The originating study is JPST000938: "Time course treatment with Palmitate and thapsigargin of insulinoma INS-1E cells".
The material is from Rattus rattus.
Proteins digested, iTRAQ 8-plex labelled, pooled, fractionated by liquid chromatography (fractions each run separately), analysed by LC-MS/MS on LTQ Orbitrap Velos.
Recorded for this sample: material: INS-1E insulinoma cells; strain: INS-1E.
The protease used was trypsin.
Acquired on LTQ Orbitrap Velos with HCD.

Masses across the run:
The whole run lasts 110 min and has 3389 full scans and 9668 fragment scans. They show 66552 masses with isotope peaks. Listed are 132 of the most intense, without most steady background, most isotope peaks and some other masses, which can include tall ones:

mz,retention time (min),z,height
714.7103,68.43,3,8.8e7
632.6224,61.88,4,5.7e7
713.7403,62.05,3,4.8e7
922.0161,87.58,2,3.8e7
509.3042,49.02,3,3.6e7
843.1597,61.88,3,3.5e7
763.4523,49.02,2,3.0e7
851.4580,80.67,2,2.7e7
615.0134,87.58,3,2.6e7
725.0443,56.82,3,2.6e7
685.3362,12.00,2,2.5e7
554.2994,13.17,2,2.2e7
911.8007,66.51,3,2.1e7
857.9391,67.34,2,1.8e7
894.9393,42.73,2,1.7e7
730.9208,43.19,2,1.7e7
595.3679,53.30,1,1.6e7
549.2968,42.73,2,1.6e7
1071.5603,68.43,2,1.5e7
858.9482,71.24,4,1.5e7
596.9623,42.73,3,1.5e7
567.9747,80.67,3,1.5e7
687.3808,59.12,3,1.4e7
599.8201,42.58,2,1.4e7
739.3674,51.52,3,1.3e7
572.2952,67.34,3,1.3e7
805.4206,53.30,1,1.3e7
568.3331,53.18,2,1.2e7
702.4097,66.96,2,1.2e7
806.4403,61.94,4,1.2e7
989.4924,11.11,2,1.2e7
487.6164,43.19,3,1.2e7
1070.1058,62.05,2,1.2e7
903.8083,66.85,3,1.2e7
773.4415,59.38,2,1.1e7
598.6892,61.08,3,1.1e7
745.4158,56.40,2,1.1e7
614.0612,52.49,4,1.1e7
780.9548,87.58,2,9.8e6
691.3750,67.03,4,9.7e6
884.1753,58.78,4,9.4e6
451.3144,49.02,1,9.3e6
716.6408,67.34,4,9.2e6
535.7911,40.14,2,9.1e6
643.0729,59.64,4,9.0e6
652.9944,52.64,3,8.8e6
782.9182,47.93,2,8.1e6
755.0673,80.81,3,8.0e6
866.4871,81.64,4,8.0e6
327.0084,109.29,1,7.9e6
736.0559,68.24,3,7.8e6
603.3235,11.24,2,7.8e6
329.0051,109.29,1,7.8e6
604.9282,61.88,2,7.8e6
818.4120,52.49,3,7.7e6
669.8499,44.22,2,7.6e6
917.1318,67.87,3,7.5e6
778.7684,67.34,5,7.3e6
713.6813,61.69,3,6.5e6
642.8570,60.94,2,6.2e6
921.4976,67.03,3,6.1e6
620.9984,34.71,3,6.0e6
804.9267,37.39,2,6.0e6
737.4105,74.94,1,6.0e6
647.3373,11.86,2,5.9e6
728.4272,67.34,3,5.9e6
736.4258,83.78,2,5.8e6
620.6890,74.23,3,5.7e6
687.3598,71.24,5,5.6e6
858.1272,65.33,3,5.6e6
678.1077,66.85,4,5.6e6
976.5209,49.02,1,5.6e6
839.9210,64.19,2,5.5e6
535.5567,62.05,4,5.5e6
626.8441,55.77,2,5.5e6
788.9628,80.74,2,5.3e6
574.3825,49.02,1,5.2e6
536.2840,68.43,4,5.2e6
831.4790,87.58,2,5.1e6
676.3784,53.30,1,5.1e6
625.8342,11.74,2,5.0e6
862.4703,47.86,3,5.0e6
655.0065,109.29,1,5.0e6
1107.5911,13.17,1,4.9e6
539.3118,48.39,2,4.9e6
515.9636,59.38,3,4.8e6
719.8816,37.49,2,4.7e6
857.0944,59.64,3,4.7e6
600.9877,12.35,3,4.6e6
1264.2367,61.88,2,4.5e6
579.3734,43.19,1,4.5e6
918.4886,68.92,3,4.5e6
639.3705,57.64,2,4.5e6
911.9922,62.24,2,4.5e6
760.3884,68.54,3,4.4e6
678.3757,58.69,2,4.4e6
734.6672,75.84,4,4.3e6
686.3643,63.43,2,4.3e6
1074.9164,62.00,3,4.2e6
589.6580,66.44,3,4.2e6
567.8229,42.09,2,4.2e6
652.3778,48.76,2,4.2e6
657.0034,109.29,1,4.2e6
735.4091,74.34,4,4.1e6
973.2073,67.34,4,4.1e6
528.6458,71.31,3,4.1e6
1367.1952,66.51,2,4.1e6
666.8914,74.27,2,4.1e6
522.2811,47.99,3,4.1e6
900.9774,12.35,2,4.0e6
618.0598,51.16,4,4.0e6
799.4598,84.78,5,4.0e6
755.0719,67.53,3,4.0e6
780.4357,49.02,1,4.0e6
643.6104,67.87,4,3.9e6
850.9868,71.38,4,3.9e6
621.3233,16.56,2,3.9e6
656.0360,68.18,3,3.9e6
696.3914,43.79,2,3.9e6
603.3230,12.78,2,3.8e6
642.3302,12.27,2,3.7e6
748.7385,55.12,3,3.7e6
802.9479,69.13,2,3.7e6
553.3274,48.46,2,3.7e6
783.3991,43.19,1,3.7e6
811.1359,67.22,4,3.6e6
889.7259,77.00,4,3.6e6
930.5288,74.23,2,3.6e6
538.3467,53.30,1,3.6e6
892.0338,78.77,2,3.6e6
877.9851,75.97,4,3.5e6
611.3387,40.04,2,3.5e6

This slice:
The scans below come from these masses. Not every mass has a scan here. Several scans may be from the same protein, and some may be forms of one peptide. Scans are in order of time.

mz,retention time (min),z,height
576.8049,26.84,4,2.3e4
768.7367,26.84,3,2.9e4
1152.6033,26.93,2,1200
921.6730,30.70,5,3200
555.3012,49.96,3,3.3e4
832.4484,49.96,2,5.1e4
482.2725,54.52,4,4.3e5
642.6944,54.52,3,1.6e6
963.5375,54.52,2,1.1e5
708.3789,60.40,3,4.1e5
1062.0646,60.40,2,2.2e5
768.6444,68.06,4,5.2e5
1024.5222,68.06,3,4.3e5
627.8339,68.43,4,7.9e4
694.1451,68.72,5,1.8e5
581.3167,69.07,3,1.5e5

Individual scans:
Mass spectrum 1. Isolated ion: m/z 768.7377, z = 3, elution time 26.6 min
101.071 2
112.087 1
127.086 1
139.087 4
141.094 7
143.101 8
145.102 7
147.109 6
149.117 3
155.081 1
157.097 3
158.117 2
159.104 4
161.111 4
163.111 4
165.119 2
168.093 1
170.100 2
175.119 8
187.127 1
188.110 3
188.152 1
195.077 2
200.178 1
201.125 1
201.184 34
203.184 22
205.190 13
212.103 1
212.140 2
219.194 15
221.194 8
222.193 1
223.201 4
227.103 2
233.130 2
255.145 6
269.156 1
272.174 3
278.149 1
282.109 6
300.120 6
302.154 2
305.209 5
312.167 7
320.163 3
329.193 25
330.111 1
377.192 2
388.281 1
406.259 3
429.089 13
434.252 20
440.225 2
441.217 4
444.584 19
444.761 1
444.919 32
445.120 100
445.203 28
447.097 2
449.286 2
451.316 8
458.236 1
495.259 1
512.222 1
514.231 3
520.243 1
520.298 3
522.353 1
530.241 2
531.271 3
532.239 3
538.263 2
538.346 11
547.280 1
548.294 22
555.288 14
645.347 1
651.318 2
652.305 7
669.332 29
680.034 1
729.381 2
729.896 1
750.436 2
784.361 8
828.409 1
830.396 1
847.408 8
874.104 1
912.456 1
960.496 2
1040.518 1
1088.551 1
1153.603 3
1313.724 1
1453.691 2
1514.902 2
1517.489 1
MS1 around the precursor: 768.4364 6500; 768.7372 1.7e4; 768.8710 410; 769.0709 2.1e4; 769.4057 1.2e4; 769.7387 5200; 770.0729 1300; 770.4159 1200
Sequences that fit:
1) [+304.2054]-ENPSDLQK[+304.2054]DNPEGPR (0.99)
From: MIA SH3 domain ER export factor 3 (Mia3, A0ABK0LMS4, Rattus norvegicus)
Fragment ions:
| m/z | ion |
|---|---|
| 101.071 | imm Q |
| 112.087 | imm R-NH3 |
| 175.119 | y1 |
| 255.145 | y2-NH3 |
| 272.174 | y2 |
| 278.149 | y5++ |
| 282.109 | PSD-H2O internal |
| 300.120 | PSD internal |
| 305.209 | cleaved tag |
| 312.167 | y3-NH3 |
| 329.193 | y3 |
| 406.259 | a1 |
| 434.252 | b1 |
| 440.225 | y4-H2O |
| 441.217 | y4-NH3 |
| 458.236 | y4 |
| 520.298 | a2 |
| 531.271 | b2-NH3 |
| 538.263 | y5-NH3 |
| 548.294 | b2 |
| 555.288 | y5 |
| 645.347 | b3 |
| 651.318 | y6-H2O |
| 652.305 | y6-NH3 |
| 669.332 | y6 |
| 784.361 | y7 |
| 830.396 | b5-NH3 |
| 847.408 | b5 |
| 960.496 | b6 |
| 1088.551 | b7 |

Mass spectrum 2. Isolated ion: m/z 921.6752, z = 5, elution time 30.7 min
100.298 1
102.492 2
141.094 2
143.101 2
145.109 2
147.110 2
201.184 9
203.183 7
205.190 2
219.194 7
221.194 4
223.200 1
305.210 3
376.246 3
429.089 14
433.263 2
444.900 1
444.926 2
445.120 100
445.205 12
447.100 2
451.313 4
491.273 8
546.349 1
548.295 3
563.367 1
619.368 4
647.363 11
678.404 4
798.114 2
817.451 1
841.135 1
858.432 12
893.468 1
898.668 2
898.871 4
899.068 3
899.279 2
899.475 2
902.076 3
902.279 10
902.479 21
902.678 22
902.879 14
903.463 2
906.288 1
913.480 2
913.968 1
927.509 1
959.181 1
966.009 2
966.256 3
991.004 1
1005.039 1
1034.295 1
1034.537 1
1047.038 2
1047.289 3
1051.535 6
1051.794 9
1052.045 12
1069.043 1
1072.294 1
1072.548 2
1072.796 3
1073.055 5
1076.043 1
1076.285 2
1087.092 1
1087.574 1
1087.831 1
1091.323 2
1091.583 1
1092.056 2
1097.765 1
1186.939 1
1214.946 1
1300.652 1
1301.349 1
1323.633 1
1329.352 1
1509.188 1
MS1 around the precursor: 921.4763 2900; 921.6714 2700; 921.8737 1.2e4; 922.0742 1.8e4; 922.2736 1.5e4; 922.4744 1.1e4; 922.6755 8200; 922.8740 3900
Sequences that fit: not identified

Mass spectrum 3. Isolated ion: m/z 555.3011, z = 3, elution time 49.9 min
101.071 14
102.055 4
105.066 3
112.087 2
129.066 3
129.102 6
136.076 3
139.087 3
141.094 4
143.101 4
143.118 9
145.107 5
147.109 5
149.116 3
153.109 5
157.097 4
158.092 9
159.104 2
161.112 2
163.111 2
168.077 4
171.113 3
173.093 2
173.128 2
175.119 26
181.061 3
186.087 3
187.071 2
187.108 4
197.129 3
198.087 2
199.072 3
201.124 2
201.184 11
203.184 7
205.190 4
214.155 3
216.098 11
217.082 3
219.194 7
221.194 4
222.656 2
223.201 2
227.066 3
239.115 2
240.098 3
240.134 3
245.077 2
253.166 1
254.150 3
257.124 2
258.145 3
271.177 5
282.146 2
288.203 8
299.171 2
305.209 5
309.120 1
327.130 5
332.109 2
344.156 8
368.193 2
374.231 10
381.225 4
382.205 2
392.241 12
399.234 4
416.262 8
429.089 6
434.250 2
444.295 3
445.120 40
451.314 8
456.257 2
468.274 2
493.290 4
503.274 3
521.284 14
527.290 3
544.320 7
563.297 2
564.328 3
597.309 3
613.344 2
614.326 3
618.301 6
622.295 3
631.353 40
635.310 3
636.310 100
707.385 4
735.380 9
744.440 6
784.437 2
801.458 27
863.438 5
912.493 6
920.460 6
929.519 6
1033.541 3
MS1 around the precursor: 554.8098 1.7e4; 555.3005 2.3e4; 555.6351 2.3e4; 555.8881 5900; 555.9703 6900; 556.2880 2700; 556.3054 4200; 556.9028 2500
Sequences that fit:
1) [+304.2054]-SEDVQGISQQIR (0.99)
From: Poly [ADP-ribose] polymerase (Parp14, F1LZ05, Rattus norvegicus)
Fragment ions:
| m/z | ion |
|---|---|
| 101.071 | imm Q |
| 102.055 | imm E |
| 112.087 | imm R-NH3 |
| 143.118 | GI-CO internal |
| 158.092 | y1-NH3 |
| 171.113 | GI internal |
| 173.128 | IS-CO internal |
| 175.119 | y1 |
| 186.087 | QG internal |
| 198.087 | SQ-H2O internal |
| 201.124 | IS internal |
| 216.098 | SQ internal |
| 217.082 | ED-CO internal |
| 227.066 | ED-H2O internal |
| 240.134 | GIS-H2O internal |
| 245.077 | ED internal |
| 257.124 | QQ internal |
| 258.145 | GIS internal |
| 271.177 | y2-NH3 |
| 288.203 | y2 |
| 299.171 | QGI internal |
| 305.209 | cleaved tag |
| 344.156 | SQQ internal |
| 392.241 | b1 |
| 399.234 | y3-NH3 |
| 416.262 | y3 |
| 456.257 | y8-H2O++ |
| 493.290 | a2 |
| 503.274 | b2-H2O |
| 521.284 | b2 |
| 527.290 | y4-NH3 |
| 544.320 | y4 |
| 563.297 | y10-H2O++ |
| 613.344 | y5-H2O |
| 614.326 | y5-NH3 |
| 618.301 | b3-H2O |
| 631.353 | y5 |
| 636.310 | b3 |
| 707.385 | a4 |
| 735.380 | b4 |
| 744.440 | y6 |
| 784.437 | y7-NH3 |
| 801.458 | y7 |
| 863.438 | b5 |
| 912.493 | y8-NH3 |
| 920.460 | b6 |
| 929.519 | y8 |
| 1033.541 | b7 |

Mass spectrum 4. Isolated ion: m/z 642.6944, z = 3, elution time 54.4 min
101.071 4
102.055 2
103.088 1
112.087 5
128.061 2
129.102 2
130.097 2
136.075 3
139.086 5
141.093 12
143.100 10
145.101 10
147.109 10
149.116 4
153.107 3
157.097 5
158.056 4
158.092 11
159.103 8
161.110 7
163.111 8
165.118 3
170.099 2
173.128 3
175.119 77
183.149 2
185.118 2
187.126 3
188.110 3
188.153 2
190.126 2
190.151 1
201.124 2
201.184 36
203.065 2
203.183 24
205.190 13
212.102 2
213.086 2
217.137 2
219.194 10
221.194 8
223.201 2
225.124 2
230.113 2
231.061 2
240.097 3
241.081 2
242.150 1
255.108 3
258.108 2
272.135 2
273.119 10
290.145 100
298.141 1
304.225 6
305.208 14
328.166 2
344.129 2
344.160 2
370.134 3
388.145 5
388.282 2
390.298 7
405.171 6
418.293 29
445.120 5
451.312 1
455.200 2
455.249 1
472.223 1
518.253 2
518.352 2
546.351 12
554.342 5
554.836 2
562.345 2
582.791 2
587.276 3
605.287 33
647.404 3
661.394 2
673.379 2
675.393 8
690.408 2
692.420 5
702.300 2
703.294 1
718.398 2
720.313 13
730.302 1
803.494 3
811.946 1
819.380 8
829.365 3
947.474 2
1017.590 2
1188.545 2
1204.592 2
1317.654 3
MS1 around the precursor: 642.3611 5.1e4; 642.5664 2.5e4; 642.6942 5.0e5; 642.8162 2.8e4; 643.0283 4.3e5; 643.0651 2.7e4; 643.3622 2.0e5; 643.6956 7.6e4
Sequences that fit:
1) [+304.2054]-IQEK[+304.2054]VDSIDDR (0.99)
From: Spectrin beta chain (Sptbn1, A6JQC5, Rattus norvegicus)
Fragment ions:
| m/z | ion |
|---|---|
| 101.071 | imm Q |
| 102.055 | imm E |
| 112.087 | imm R-NH3 |
| 158.092 | y1-NH3 |
| 173.128 | SI-CO internal |
| 175.119 | y1 |
| 201.124 | SI internal |
| 203.065 | DS internal |
| 230.113 | QE-CO internal |
| 231.061 | DD internal |
| 240.097 | QE-H2O internal |
| 258.108 | QE internal |
| 272.135 | y2-H2O |
| 273.119 | y2-NH3 |
| 290.145 | y2 |
| 305.208 | cleaved tag |
| 388.145 | y3-NH3 |
| 390.298 | a1 |
| 405.171 | y3 |
| 418.293 | b1 |
| 518.253 | y4 |
| 518.352 | a2 |
| 546.351 | b2 |
| 554.342 | b4++ |
| 554.836 | b4++ isotope |
| 562.345 | EK[+304.2054] internal |
| 587.276 | y5-H2O |
| 605.287 | y5 |
| 647.404 | a3 |
| 661.394 | b6++ |
| 675.393 | b3 |
| 690.408 | QEK[+304.2054] internal |
| 702.300 | y6-H2O |
| 703.294 | y6-NH3 |
| 720.313 | y6 |
| 819.380 | y7 |

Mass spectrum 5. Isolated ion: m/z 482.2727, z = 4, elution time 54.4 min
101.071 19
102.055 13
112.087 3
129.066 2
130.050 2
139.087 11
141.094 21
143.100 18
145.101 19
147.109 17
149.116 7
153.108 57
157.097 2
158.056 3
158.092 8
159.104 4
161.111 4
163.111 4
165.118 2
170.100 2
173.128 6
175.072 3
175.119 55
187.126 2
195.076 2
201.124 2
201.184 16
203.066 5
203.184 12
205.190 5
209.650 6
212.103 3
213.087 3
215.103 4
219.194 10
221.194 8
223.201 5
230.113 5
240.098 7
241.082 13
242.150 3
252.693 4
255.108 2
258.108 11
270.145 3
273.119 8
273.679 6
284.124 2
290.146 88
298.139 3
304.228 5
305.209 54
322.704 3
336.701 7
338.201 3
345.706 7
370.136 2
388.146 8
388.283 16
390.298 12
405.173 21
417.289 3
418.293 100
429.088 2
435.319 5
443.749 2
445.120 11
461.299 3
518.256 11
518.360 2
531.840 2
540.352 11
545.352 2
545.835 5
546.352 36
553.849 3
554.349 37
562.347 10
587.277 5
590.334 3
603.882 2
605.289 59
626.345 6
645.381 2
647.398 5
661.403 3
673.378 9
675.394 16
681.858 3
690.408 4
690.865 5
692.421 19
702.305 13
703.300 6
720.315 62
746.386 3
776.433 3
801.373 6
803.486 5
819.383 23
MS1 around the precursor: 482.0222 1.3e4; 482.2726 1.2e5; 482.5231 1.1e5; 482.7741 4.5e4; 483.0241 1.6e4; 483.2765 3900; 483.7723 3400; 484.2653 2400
Same neutral mass as scan 4, at another charge and at about the same time. Recurring here: that scan's b6++, y1, y2, y3, y4, y5, y6 and y7.
Sequences that fit:
1) [+304.2054]-IQEK[+304.2054]VDSIDDR (0.99)
From: Spectrin beta chain (Sptbn1, A6JQC5, Rattus norvegicus)
Fragment ions:
| m/z | ion |
|---|---|
| 101.071 | imm Q |
| 102.055 | imm E |
| 112.087 | imm R-NH3 |
| 158.092 | y1-NH3 |
| 173.128 | SI-CO internal |
| 175.072 | DS-CO internal |
| 175.119 | y1 |
| 201.124 | SI internal |
| 203.066 | DS internal |
| 215.103 | VD internal |
| 230.113 | QE-CO internal |
| 240.098 | QE-H2O internal |
| 258.108 | QE internal |
| 273.119 | y2-NH3 |
| 290.146 | y2 |
| 305.209 | cleaved tag |
| 388.146 | y3-NH3 |
| 390.298 | a1 |
| 405.173 | y3 |
| 418.293 | b1 |
| 518.256 | y4 |
| 518.360 | a2 |
| 545.352 | b4-H2O++ |
| 545.835 | b4-NH3++ |
| 546.352 | b2 |
| 554.349 | b4++ |
| 562.347 | EK[+304.2054] internal |
| 587.277 | y5-H2O |
| 603.882 | b5++ |
| 605.289 | y5 |
| 626.345 | y8++ |
| 647.398 | a3 |
| 661.403 | b6++ |
| 675.394 | b3 |
| 681.858 | y9-H2O++ |
| 690.408 | QEK[+304.2054] internal |
| 690.865 | y9++ |
| 702.305 | y6-H2O |
| 703.300 | y6-H2O isotope |
| 720.315 | y6 |
| 746.386 | y10-NH3++ |
| 801.373 | y7-H2O |
| 819.383 | y7 |

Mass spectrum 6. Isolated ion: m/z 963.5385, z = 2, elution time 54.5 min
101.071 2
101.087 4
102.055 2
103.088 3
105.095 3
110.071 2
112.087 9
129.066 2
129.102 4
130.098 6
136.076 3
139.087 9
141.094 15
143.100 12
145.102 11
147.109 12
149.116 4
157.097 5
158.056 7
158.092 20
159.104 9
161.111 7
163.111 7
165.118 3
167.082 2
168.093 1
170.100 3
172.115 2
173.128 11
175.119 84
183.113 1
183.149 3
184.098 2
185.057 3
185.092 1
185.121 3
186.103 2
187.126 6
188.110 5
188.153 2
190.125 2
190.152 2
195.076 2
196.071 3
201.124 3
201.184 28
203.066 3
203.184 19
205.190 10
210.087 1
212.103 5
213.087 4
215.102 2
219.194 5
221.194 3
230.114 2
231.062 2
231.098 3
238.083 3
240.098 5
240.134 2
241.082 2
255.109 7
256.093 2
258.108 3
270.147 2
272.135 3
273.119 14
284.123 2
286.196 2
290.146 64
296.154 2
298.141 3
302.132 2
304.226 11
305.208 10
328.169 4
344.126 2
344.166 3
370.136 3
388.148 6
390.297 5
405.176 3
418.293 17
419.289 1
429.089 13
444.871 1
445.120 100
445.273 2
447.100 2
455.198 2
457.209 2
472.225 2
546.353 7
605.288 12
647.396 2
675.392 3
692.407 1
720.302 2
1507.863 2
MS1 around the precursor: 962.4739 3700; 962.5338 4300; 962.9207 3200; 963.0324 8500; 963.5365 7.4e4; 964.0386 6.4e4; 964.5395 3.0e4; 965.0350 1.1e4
The same neutral mass as scan 5, at another charge and at about the same time. Shared peaks include scan 5's b1, b2, b3, y1, y2, y3, y5 and y6.
Sequences that fit:
1) [+304.2054]-IQEK[+304.2054]VDSIDDR (0.99)
From: Spectrin beta chain (Sptbn1, A6JQC5, Rattus norvegicus)
Fragment ions:
| m/z | ion |
|---|---|
| 101.071 | imm Q |
| 102.055 | imm E |
| 112.087 | imm R-NH3 |
| 158.092 | y1-NH3 |
| 175.119 | y1 |
| 272.135 | y2-H2O |
| 273.119 | y2-NH3 |
| 284.123 | VDS-H2O internal |
| 290.146 | y2 |
| 302.132 | VDS internal |
| 305.208 | cleaved tag |
| 388.148 | y3-NH3 |
| 390.297 | a1 |
| 405.176 | y3 |
| 418.293 | b1 |
| 419.289 | b1 isotope |
| 546.353 | b2 |
| 605.288 | y5 |
| 647.396 | a3 |
| 675.392 | b3 |
| 720.302 | y6 |

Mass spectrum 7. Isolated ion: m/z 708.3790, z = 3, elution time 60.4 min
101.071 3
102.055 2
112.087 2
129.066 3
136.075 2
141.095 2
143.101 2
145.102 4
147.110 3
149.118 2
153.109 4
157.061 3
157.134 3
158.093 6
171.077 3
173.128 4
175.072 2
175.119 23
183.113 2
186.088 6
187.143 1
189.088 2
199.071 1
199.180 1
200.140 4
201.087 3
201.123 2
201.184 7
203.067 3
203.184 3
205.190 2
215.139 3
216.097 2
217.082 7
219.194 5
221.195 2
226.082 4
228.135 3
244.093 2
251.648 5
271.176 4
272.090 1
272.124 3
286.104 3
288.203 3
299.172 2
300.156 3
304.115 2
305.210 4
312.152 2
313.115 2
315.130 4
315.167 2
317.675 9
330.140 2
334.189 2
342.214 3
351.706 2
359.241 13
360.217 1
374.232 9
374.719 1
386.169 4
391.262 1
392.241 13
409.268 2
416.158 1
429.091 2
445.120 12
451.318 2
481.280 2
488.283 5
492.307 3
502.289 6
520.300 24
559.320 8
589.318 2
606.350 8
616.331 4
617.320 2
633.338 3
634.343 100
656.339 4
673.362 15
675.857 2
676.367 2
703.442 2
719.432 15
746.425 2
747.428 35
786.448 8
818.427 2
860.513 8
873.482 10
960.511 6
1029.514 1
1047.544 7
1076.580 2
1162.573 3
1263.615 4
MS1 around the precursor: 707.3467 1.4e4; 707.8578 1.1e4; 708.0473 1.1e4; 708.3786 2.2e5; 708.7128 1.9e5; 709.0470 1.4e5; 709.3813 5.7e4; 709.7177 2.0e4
Sequences that fit:
1) [+304.2054]-SQNIITDSSSLNAEAIR (0.99)
From: Spectrin beta chain (Sptbn1, A6JQC5, Rattus norvegicus)
Fragment ions:
| m/z | ion |
|---|---|
| 101.071 | imm Q |
| 102.055 | imm E |
| 112.087 | imm R-NH3 |
| 157.061 | SS-H2O internal |
| 158.093 | y1-NH3 |
| 173.128 | SL-CO internal |
| 175.072 | SS internal |
| 175.119 | y1 |
| 183.113 | SL-H2O internal |
| 186.088 | NA internal |
| 187.143 | IT-CO internal |
| 189.088 | TD-CO internal |
| 199.071 | TD-H2O internal |
| 200.140 | NI-CO internal |
| 201.087 | AE internal |
| 201.123 | SL internal |
| 203.067 | DS internal |
| 215.139 | IT internal |
| 217.082 | TD internal |
| 228.135 | NI internal |
| 271.176 | y2-NH3 |
| 272.124 | AEA internal |
| 286.104 | TDS-H2O internal |
| 288.203 | y2 |
| 299.172 | LNA internal |
| 304.115 | TDS internal |
| 305.210 | cleaved tag |
| 315.130 | NAE internal |
| 315.167 | SLN internal |
| 342.214 | y3-NH3 |
| 359.241 | y3 |
| 386.169 | NAEA internal |
| 392.241 | b1 |
| 488.283 | y4 |
| 492.307 | a2 |
| 502.289 | b2-H2O |
| 520.300 | b2 |
| 559.320 | y5 |
| 606.350 | a3 |
| 616.331 | b3-H2O |
| 617.320 | b3-NH3 |
| 634.343 | b3 |
| 656.339 | y6-NH3 |
| 673.362 | y6 |
| 719.432 | a4 |
| 747.428 | b4 |
| 786.448 | y7 |
| 860.513 | b5 |
| 873.482 | y8 |
| 960.511 | y9 |
| 1047.544 | y10 |
| 1076.580 | b7 |
| 1162.573 | y11 |
| 1263.615 | y12 |

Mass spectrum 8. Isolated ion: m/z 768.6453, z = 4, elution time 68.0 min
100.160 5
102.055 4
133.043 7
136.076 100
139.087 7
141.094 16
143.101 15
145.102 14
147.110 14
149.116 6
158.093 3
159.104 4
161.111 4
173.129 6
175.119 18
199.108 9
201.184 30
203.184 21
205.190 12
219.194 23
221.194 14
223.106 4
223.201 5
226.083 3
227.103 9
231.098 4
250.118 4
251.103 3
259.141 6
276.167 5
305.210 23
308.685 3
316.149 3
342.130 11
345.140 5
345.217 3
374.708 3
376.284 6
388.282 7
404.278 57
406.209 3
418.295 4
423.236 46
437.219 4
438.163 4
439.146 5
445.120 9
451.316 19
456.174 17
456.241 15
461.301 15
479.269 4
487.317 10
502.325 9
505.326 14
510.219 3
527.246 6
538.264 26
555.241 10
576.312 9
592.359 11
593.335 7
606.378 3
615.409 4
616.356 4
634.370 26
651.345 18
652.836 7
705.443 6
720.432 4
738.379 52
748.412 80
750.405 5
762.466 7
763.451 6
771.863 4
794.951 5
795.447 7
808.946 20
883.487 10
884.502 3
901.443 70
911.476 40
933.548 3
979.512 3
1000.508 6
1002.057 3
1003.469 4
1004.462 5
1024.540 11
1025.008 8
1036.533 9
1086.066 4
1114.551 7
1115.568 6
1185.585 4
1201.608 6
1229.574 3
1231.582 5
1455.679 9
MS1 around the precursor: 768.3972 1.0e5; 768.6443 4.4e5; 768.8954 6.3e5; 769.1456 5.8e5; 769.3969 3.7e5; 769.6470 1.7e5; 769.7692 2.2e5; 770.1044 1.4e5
Sequences that fit:
1) [+304.2054]-VTENYLC[+57.0215]K[+304.2054]PEDNVYSIDFTR (0.99)
From: Similar to Unc-119 protein homolog (Retinal protein 4) (RRG4) (Predicted), isoform CRA_a (Unc119b, A6J1W7, Rattus norvegicus)
Fragment ions:
| m/z | ion |
|---|---|
| 102.055 | imm E |
| 133.043 | imm C(cam) |
| 136.076 | imm Y |
| 158.093 | y1-NH3 |
| 175.119 | y1 |
| 199.108 | PE-CO internal |
| 223.106 | YS-CO internal |
| 227.103 | PE internal |
| 231.098 | TE internal |
| 251.103 | YS internal |
| 259.141 | y2-NH3 |
| 276.167 | y2 |
| 305.210 | cleaved tag |
| 316.149 | SID internal |
| 342.130 | PED internal |
| 345.140 | TEN internal |
| 376.284 | a1 |
| 404.278 | b1 |
| 406.209 | y3-NH3 |
| 423.236 | y3 |
| 456.174 | PEDN internal |
| 487.317 | b2-H2O |
| 505.326 | b2 |
| 538.264 | y4 |
| 555.241 | PEDNV internal |
| 593.335 | C[+57.0215]K[+304.2054] internal |
| 606.378 | a3 |
| 616.356 | b3-H2O |
| 634.370 | b3 |
| 651.345 | y5 |
| 738.379 | y6 |
| 748.412 | b4 |
| 808.946 | b8++ |
| 883.487 | a5 |
| 884.502 | a5 isotope |
| 901.443 | y7 |
| 911.476 | b5 |
| 979.512 | b11++ |
| 1000.508 | y8 |
| 1036.533 | b12++ |
| 1086.066 | b13++ |
| 1114.551 | y9 |
| 1115.568 | y9 isotope |
| 1229.574 | y10 |
| 1455.679 | y12 |

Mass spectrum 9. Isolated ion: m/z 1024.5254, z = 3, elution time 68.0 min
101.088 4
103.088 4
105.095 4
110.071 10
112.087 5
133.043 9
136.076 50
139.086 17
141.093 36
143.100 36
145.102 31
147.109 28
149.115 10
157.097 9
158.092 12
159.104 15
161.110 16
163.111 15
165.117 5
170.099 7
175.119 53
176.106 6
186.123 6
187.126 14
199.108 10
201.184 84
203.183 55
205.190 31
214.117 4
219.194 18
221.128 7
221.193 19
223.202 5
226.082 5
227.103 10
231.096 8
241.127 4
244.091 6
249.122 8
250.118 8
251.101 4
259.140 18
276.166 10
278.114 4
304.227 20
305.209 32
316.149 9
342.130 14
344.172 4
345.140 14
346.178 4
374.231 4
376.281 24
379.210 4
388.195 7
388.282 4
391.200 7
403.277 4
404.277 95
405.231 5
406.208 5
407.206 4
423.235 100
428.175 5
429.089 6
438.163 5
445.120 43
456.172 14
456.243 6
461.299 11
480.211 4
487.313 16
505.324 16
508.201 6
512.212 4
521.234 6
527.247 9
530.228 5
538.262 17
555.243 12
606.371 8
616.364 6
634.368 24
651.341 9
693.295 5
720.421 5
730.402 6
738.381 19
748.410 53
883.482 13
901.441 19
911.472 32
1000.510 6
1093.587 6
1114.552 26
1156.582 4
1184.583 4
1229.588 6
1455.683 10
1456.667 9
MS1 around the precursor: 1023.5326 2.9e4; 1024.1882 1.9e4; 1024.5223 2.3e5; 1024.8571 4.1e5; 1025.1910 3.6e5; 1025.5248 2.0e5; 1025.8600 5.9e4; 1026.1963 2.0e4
Same neutral mass as scan 8, in a different charge state and at about the same time. Shared peaks include scan 8's y4, y5, y6, y7, y8, y9, y10 and y12.
Sequences that fit:
1) [+304.2054]-VTENYLC[+57.0215]K[+304.2054]PEDNVYSIDFTR (0.99)
From: Similar to Unc-119 protein homolog (Retinal protein 4) (RRG4) (Predicted), isoform CRA_a (Unc119b, A6J1W7, Rattus norvegicus)
Fragment ions:
| m/z | ion |
|---|---|
| 112.087 | imm R-NH3 |
| 133.043 | imm C(cam) |
| 136.076 | imm Y |
| 158.092 | y1-NH3 |
| 175.119 | y1 |
| 186.123 | NV-CO internal |
| 199.108 | PE-CO internal |
| 214.117 | NV internal |
| 221.128 | FT-CO internal |
| 226.082 | EN-H2O internal |
| 227.103 | PE internal |
| 231.096 | TE internal |
| 244.091 | EN internal |
| 249.122 | FT internal |
| 250.118 | NY-CO internal |
| 251.101 | YS internal |
| 259.140 | y2-NH3 |
| 276.166 | y2 |
| 278.114 | NY internal |
| 305.209 | cleaved tag |
| 316.149 | SID internal |
| 342.130 | PED internal |
| 345.140 | TEN internal |
| 376.281 | a1 |
| 391.200 | NYL internal |
| 404.277 | b1 |
| 405.231 | y3-H2O |
| 406.208 | y3-NH3 |
| 423.235 | y3 |
| 456.172 | PEDN internal |
| 487.313 | b2-H2O |
| 505.324 | b2 |
| 508.201 | TENY internal |
| 521.234 | y4-NH3 |
| 538.262 | y4 |
| 555.243 | PEDNV internal |
| 606.371 | a3 |
| 616.364 | b3-H2O |
| 634.368 | b3 |
| 651.341 | y5 |
| 720.421 | a4 |
| 730.402 | b4-H2O |
| 738.381 | y6 |
| 748.410 | b4 |
| 883.482 | a5 |
| 901.441 | y7 |
| 911.472 | b5 |
| 1000.510 | y8 |
| 1114.552 | y9 |
| 1156.582 | a7 |
| 1184.583 | b7 |
| 1229.588 | y10 |
| 1455.683 | y12 |
| 1456.667 | y12 isotope |

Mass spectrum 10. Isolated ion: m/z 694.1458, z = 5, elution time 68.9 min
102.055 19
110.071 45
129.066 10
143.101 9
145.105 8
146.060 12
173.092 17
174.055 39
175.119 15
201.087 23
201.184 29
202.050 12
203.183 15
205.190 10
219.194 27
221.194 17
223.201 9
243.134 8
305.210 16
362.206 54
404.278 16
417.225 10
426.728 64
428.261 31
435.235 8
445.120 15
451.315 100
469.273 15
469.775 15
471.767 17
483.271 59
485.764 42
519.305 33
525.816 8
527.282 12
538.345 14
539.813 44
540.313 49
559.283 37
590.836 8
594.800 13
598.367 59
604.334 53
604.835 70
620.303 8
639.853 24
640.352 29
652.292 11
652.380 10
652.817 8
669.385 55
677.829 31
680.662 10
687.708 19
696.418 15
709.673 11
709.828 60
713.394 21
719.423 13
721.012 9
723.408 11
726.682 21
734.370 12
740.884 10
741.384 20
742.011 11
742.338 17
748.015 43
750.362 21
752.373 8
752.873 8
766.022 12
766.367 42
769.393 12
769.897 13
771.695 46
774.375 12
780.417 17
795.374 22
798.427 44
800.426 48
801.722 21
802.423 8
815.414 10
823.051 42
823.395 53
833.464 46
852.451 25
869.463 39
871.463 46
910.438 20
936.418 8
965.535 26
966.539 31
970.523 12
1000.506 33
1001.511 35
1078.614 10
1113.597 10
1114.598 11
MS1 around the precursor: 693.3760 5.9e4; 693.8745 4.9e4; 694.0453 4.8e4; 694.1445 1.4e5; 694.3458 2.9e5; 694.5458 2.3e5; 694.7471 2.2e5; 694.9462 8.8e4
Sequences that fit:
1) [+304.2054]-VDTVNHM[+15.9949]ADDLINSGHSDAATIAEW[+31.9898]K[+304.2054] (0.90)
From: Spectrin beta chain (Sptbn1, A6JQC5, Rattus norvegicus)
Fragment ions:
| m/z | ion |
|---|---|
| 102.055 | imm E |
| 110.071 | imm H |
| 173.092 | AT internal |
| 201.087 | AE internal |
| 305.210 | cleaved tag |
| 404.278 | b1 |
| 435.235 | y4++ |
| 451.315 | y1 |
| 485.764 | b6++ |
| 519.305 | b2 |
| 559.283 | b7++ |
| 594.800 | b8++ |
| 604.334 | y8-H2O++ |
| 604.835 | y8-H2O++ isotope |
| 669.385 | y2 |
| 680.662 | b16+++ |
| 709.673 | b17+++ |
| 709.828 | b10++ |
| 719.423 | b4 |
| 748.015 | b18+++ |
| 766.367 | b11++ |
| 771.695 | b19+++ |
| 774.375 | y11-NH3++ |
| 780.417 | y3-H2O |
| 795.374 | b20+++ |
| 798.427 | y3 |
| 833.464 | b5 |
| 869.463 | y4 |
| 970.523 | b6 |

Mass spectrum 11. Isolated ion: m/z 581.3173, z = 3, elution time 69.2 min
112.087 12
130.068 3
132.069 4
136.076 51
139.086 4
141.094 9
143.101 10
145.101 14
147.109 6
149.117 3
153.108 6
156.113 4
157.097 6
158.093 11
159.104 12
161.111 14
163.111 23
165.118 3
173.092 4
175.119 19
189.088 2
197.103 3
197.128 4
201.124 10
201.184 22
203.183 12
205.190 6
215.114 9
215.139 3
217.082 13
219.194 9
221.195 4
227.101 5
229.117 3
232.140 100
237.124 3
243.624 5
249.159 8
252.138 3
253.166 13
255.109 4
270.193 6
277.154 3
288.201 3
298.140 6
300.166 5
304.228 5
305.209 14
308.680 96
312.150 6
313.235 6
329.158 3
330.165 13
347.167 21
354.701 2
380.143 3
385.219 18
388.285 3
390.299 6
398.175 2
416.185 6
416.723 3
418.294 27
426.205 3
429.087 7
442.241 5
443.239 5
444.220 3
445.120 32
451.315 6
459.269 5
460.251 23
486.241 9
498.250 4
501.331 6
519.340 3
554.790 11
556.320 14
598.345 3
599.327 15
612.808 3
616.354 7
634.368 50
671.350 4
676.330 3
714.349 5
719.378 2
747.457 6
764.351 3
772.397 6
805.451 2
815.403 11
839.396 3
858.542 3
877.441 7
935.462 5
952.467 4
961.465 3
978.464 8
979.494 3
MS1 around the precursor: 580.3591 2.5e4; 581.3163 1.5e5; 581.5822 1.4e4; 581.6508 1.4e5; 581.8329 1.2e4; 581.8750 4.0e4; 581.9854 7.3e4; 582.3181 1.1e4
Sequences that fit:
1) [+304.2054]-ITDLYTDLRDGR (0.99)
From: Spectrin beta chain (Sptbn1, A6JQC5, Rattus norvegicus)
Fragment ions:
| m/z | ion |
|---|---|
| 112.087 | imm R-NH3 |
| 136.076 | imm Y |
| 158.093 | y1-NH3 |
| 175.119 | y1 |
| 189.088 | TD-CO internal |
| 201.124 | DL-CO internal |
| 215.114 | y2-NH3 |
| 217.082 | TD internal |
| 229.117 | DL internal |
| 232.140 | y2 |
| 243.624 | y4-NH3++ |
| 249.159 | LY-CO internal |
| 252.138 | y4++ |
| 270.193 | LR internal |
| 277.154 | LY internal |
| 300.166 | y5-NH3++ |
| 305.209 | cleaved tag |
| 308.680 | y5++ |
| 312.150 | TDL-H2O internal |
| 329.158 | y3-H2O |
| 330.165 | TDL internal |
| 347.167 | y3 |
| 380.143 | YTD internal |
| 385.219 | DLR internal |
| 390.299 | a1 |
| 416.723 | y7++ |
| 418.294 | b1 |
| 442.241 | LRDG internal |
| 486.241 | y4-NH3 |
| 498.250 | y8++ |
| 501.331 | b2-H2O |
| 519.340 | b2 |
| 554.790 | y9++ |
| 598.345 | y5-H2O |
| 599.327 | y5-NH3 |
| 616.354 | y5 |
| 634.368 | b3 |
| 714.349 | y6-NH3 |
| 747.457 | b4 |
| 815.403 | y7-NH3 |
| 978.464 | y8-NH3 |

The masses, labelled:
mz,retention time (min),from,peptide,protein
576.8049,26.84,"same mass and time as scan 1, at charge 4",[+304.2054]-ENPSDLQK[+304.2054]DNPEGPR,Mia3
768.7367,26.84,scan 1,[+304.2054]-ENPSDLQK[+304.2054]DNPEGPR,Mia3
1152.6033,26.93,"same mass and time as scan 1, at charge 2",[+304.2054]-ENPSDLQK[+304.2054]DNPEGPR,Mia3
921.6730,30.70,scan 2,not assigned,-
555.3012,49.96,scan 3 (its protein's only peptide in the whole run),[+304.2054]-SEDVQGISQQIR,Parp14 (rests on one peptide)
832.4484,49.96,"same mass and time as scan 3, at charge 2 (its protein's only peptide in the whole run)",[+304.2054]-SEDVQGISQQIR,Parp14 (rests on one peptide)
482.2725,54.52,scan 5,[+304.2054]-IQEK[+304.2054]VDSIDDR,Sptbn1
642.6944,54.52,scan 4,[+304.2054]-IQEK[+304.2054]VDSIDDR,Sptbn1
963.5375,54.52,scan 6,[+304.2054]-IQEK[+304.2054]VDSIDDR,Sptbn1
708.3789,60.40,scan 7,[+304.2054]-SQNIITDSSSLNAEAIR,Sptbn1
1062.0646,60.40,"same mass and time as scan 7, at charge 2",[+304.2054]-SQNIITDSSSLNAEAIR,Sptbn1
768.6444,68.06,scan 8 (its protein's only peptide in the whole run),[+304.2054]-VTENYLC[+57.0215]K[+304.2054]PEDNVYSIDFTR,Unc119b (rests on one peptide)
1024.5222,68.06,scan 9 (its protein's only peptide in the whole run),[+304.2054]-VTENYLC[+57.0215]K[+304.2054]PEDNVYSIDFTR,Unc119b (rests on one peptide)
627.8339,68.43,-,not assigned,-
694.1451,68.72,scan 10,[+304.2054]-VDTVNHM[+15.9949]ADDLINSGHSDAATIAEW[+31.9898]K[+304.2054],Sptbn1
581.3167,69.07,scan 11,[+304.2054]-ITDLYTDLRDGR,Sptbn1

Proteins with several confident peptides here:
- Scans 4, 5, 6, 7, 10 and 11: 4 peptides of Spectrin beta chain (Sptbn1, A6JQC5, Rattus norvegicus). These scans cover residues 75-86, 1246-1256, 1548-1564 and 1755-1780 of its 2363 residues.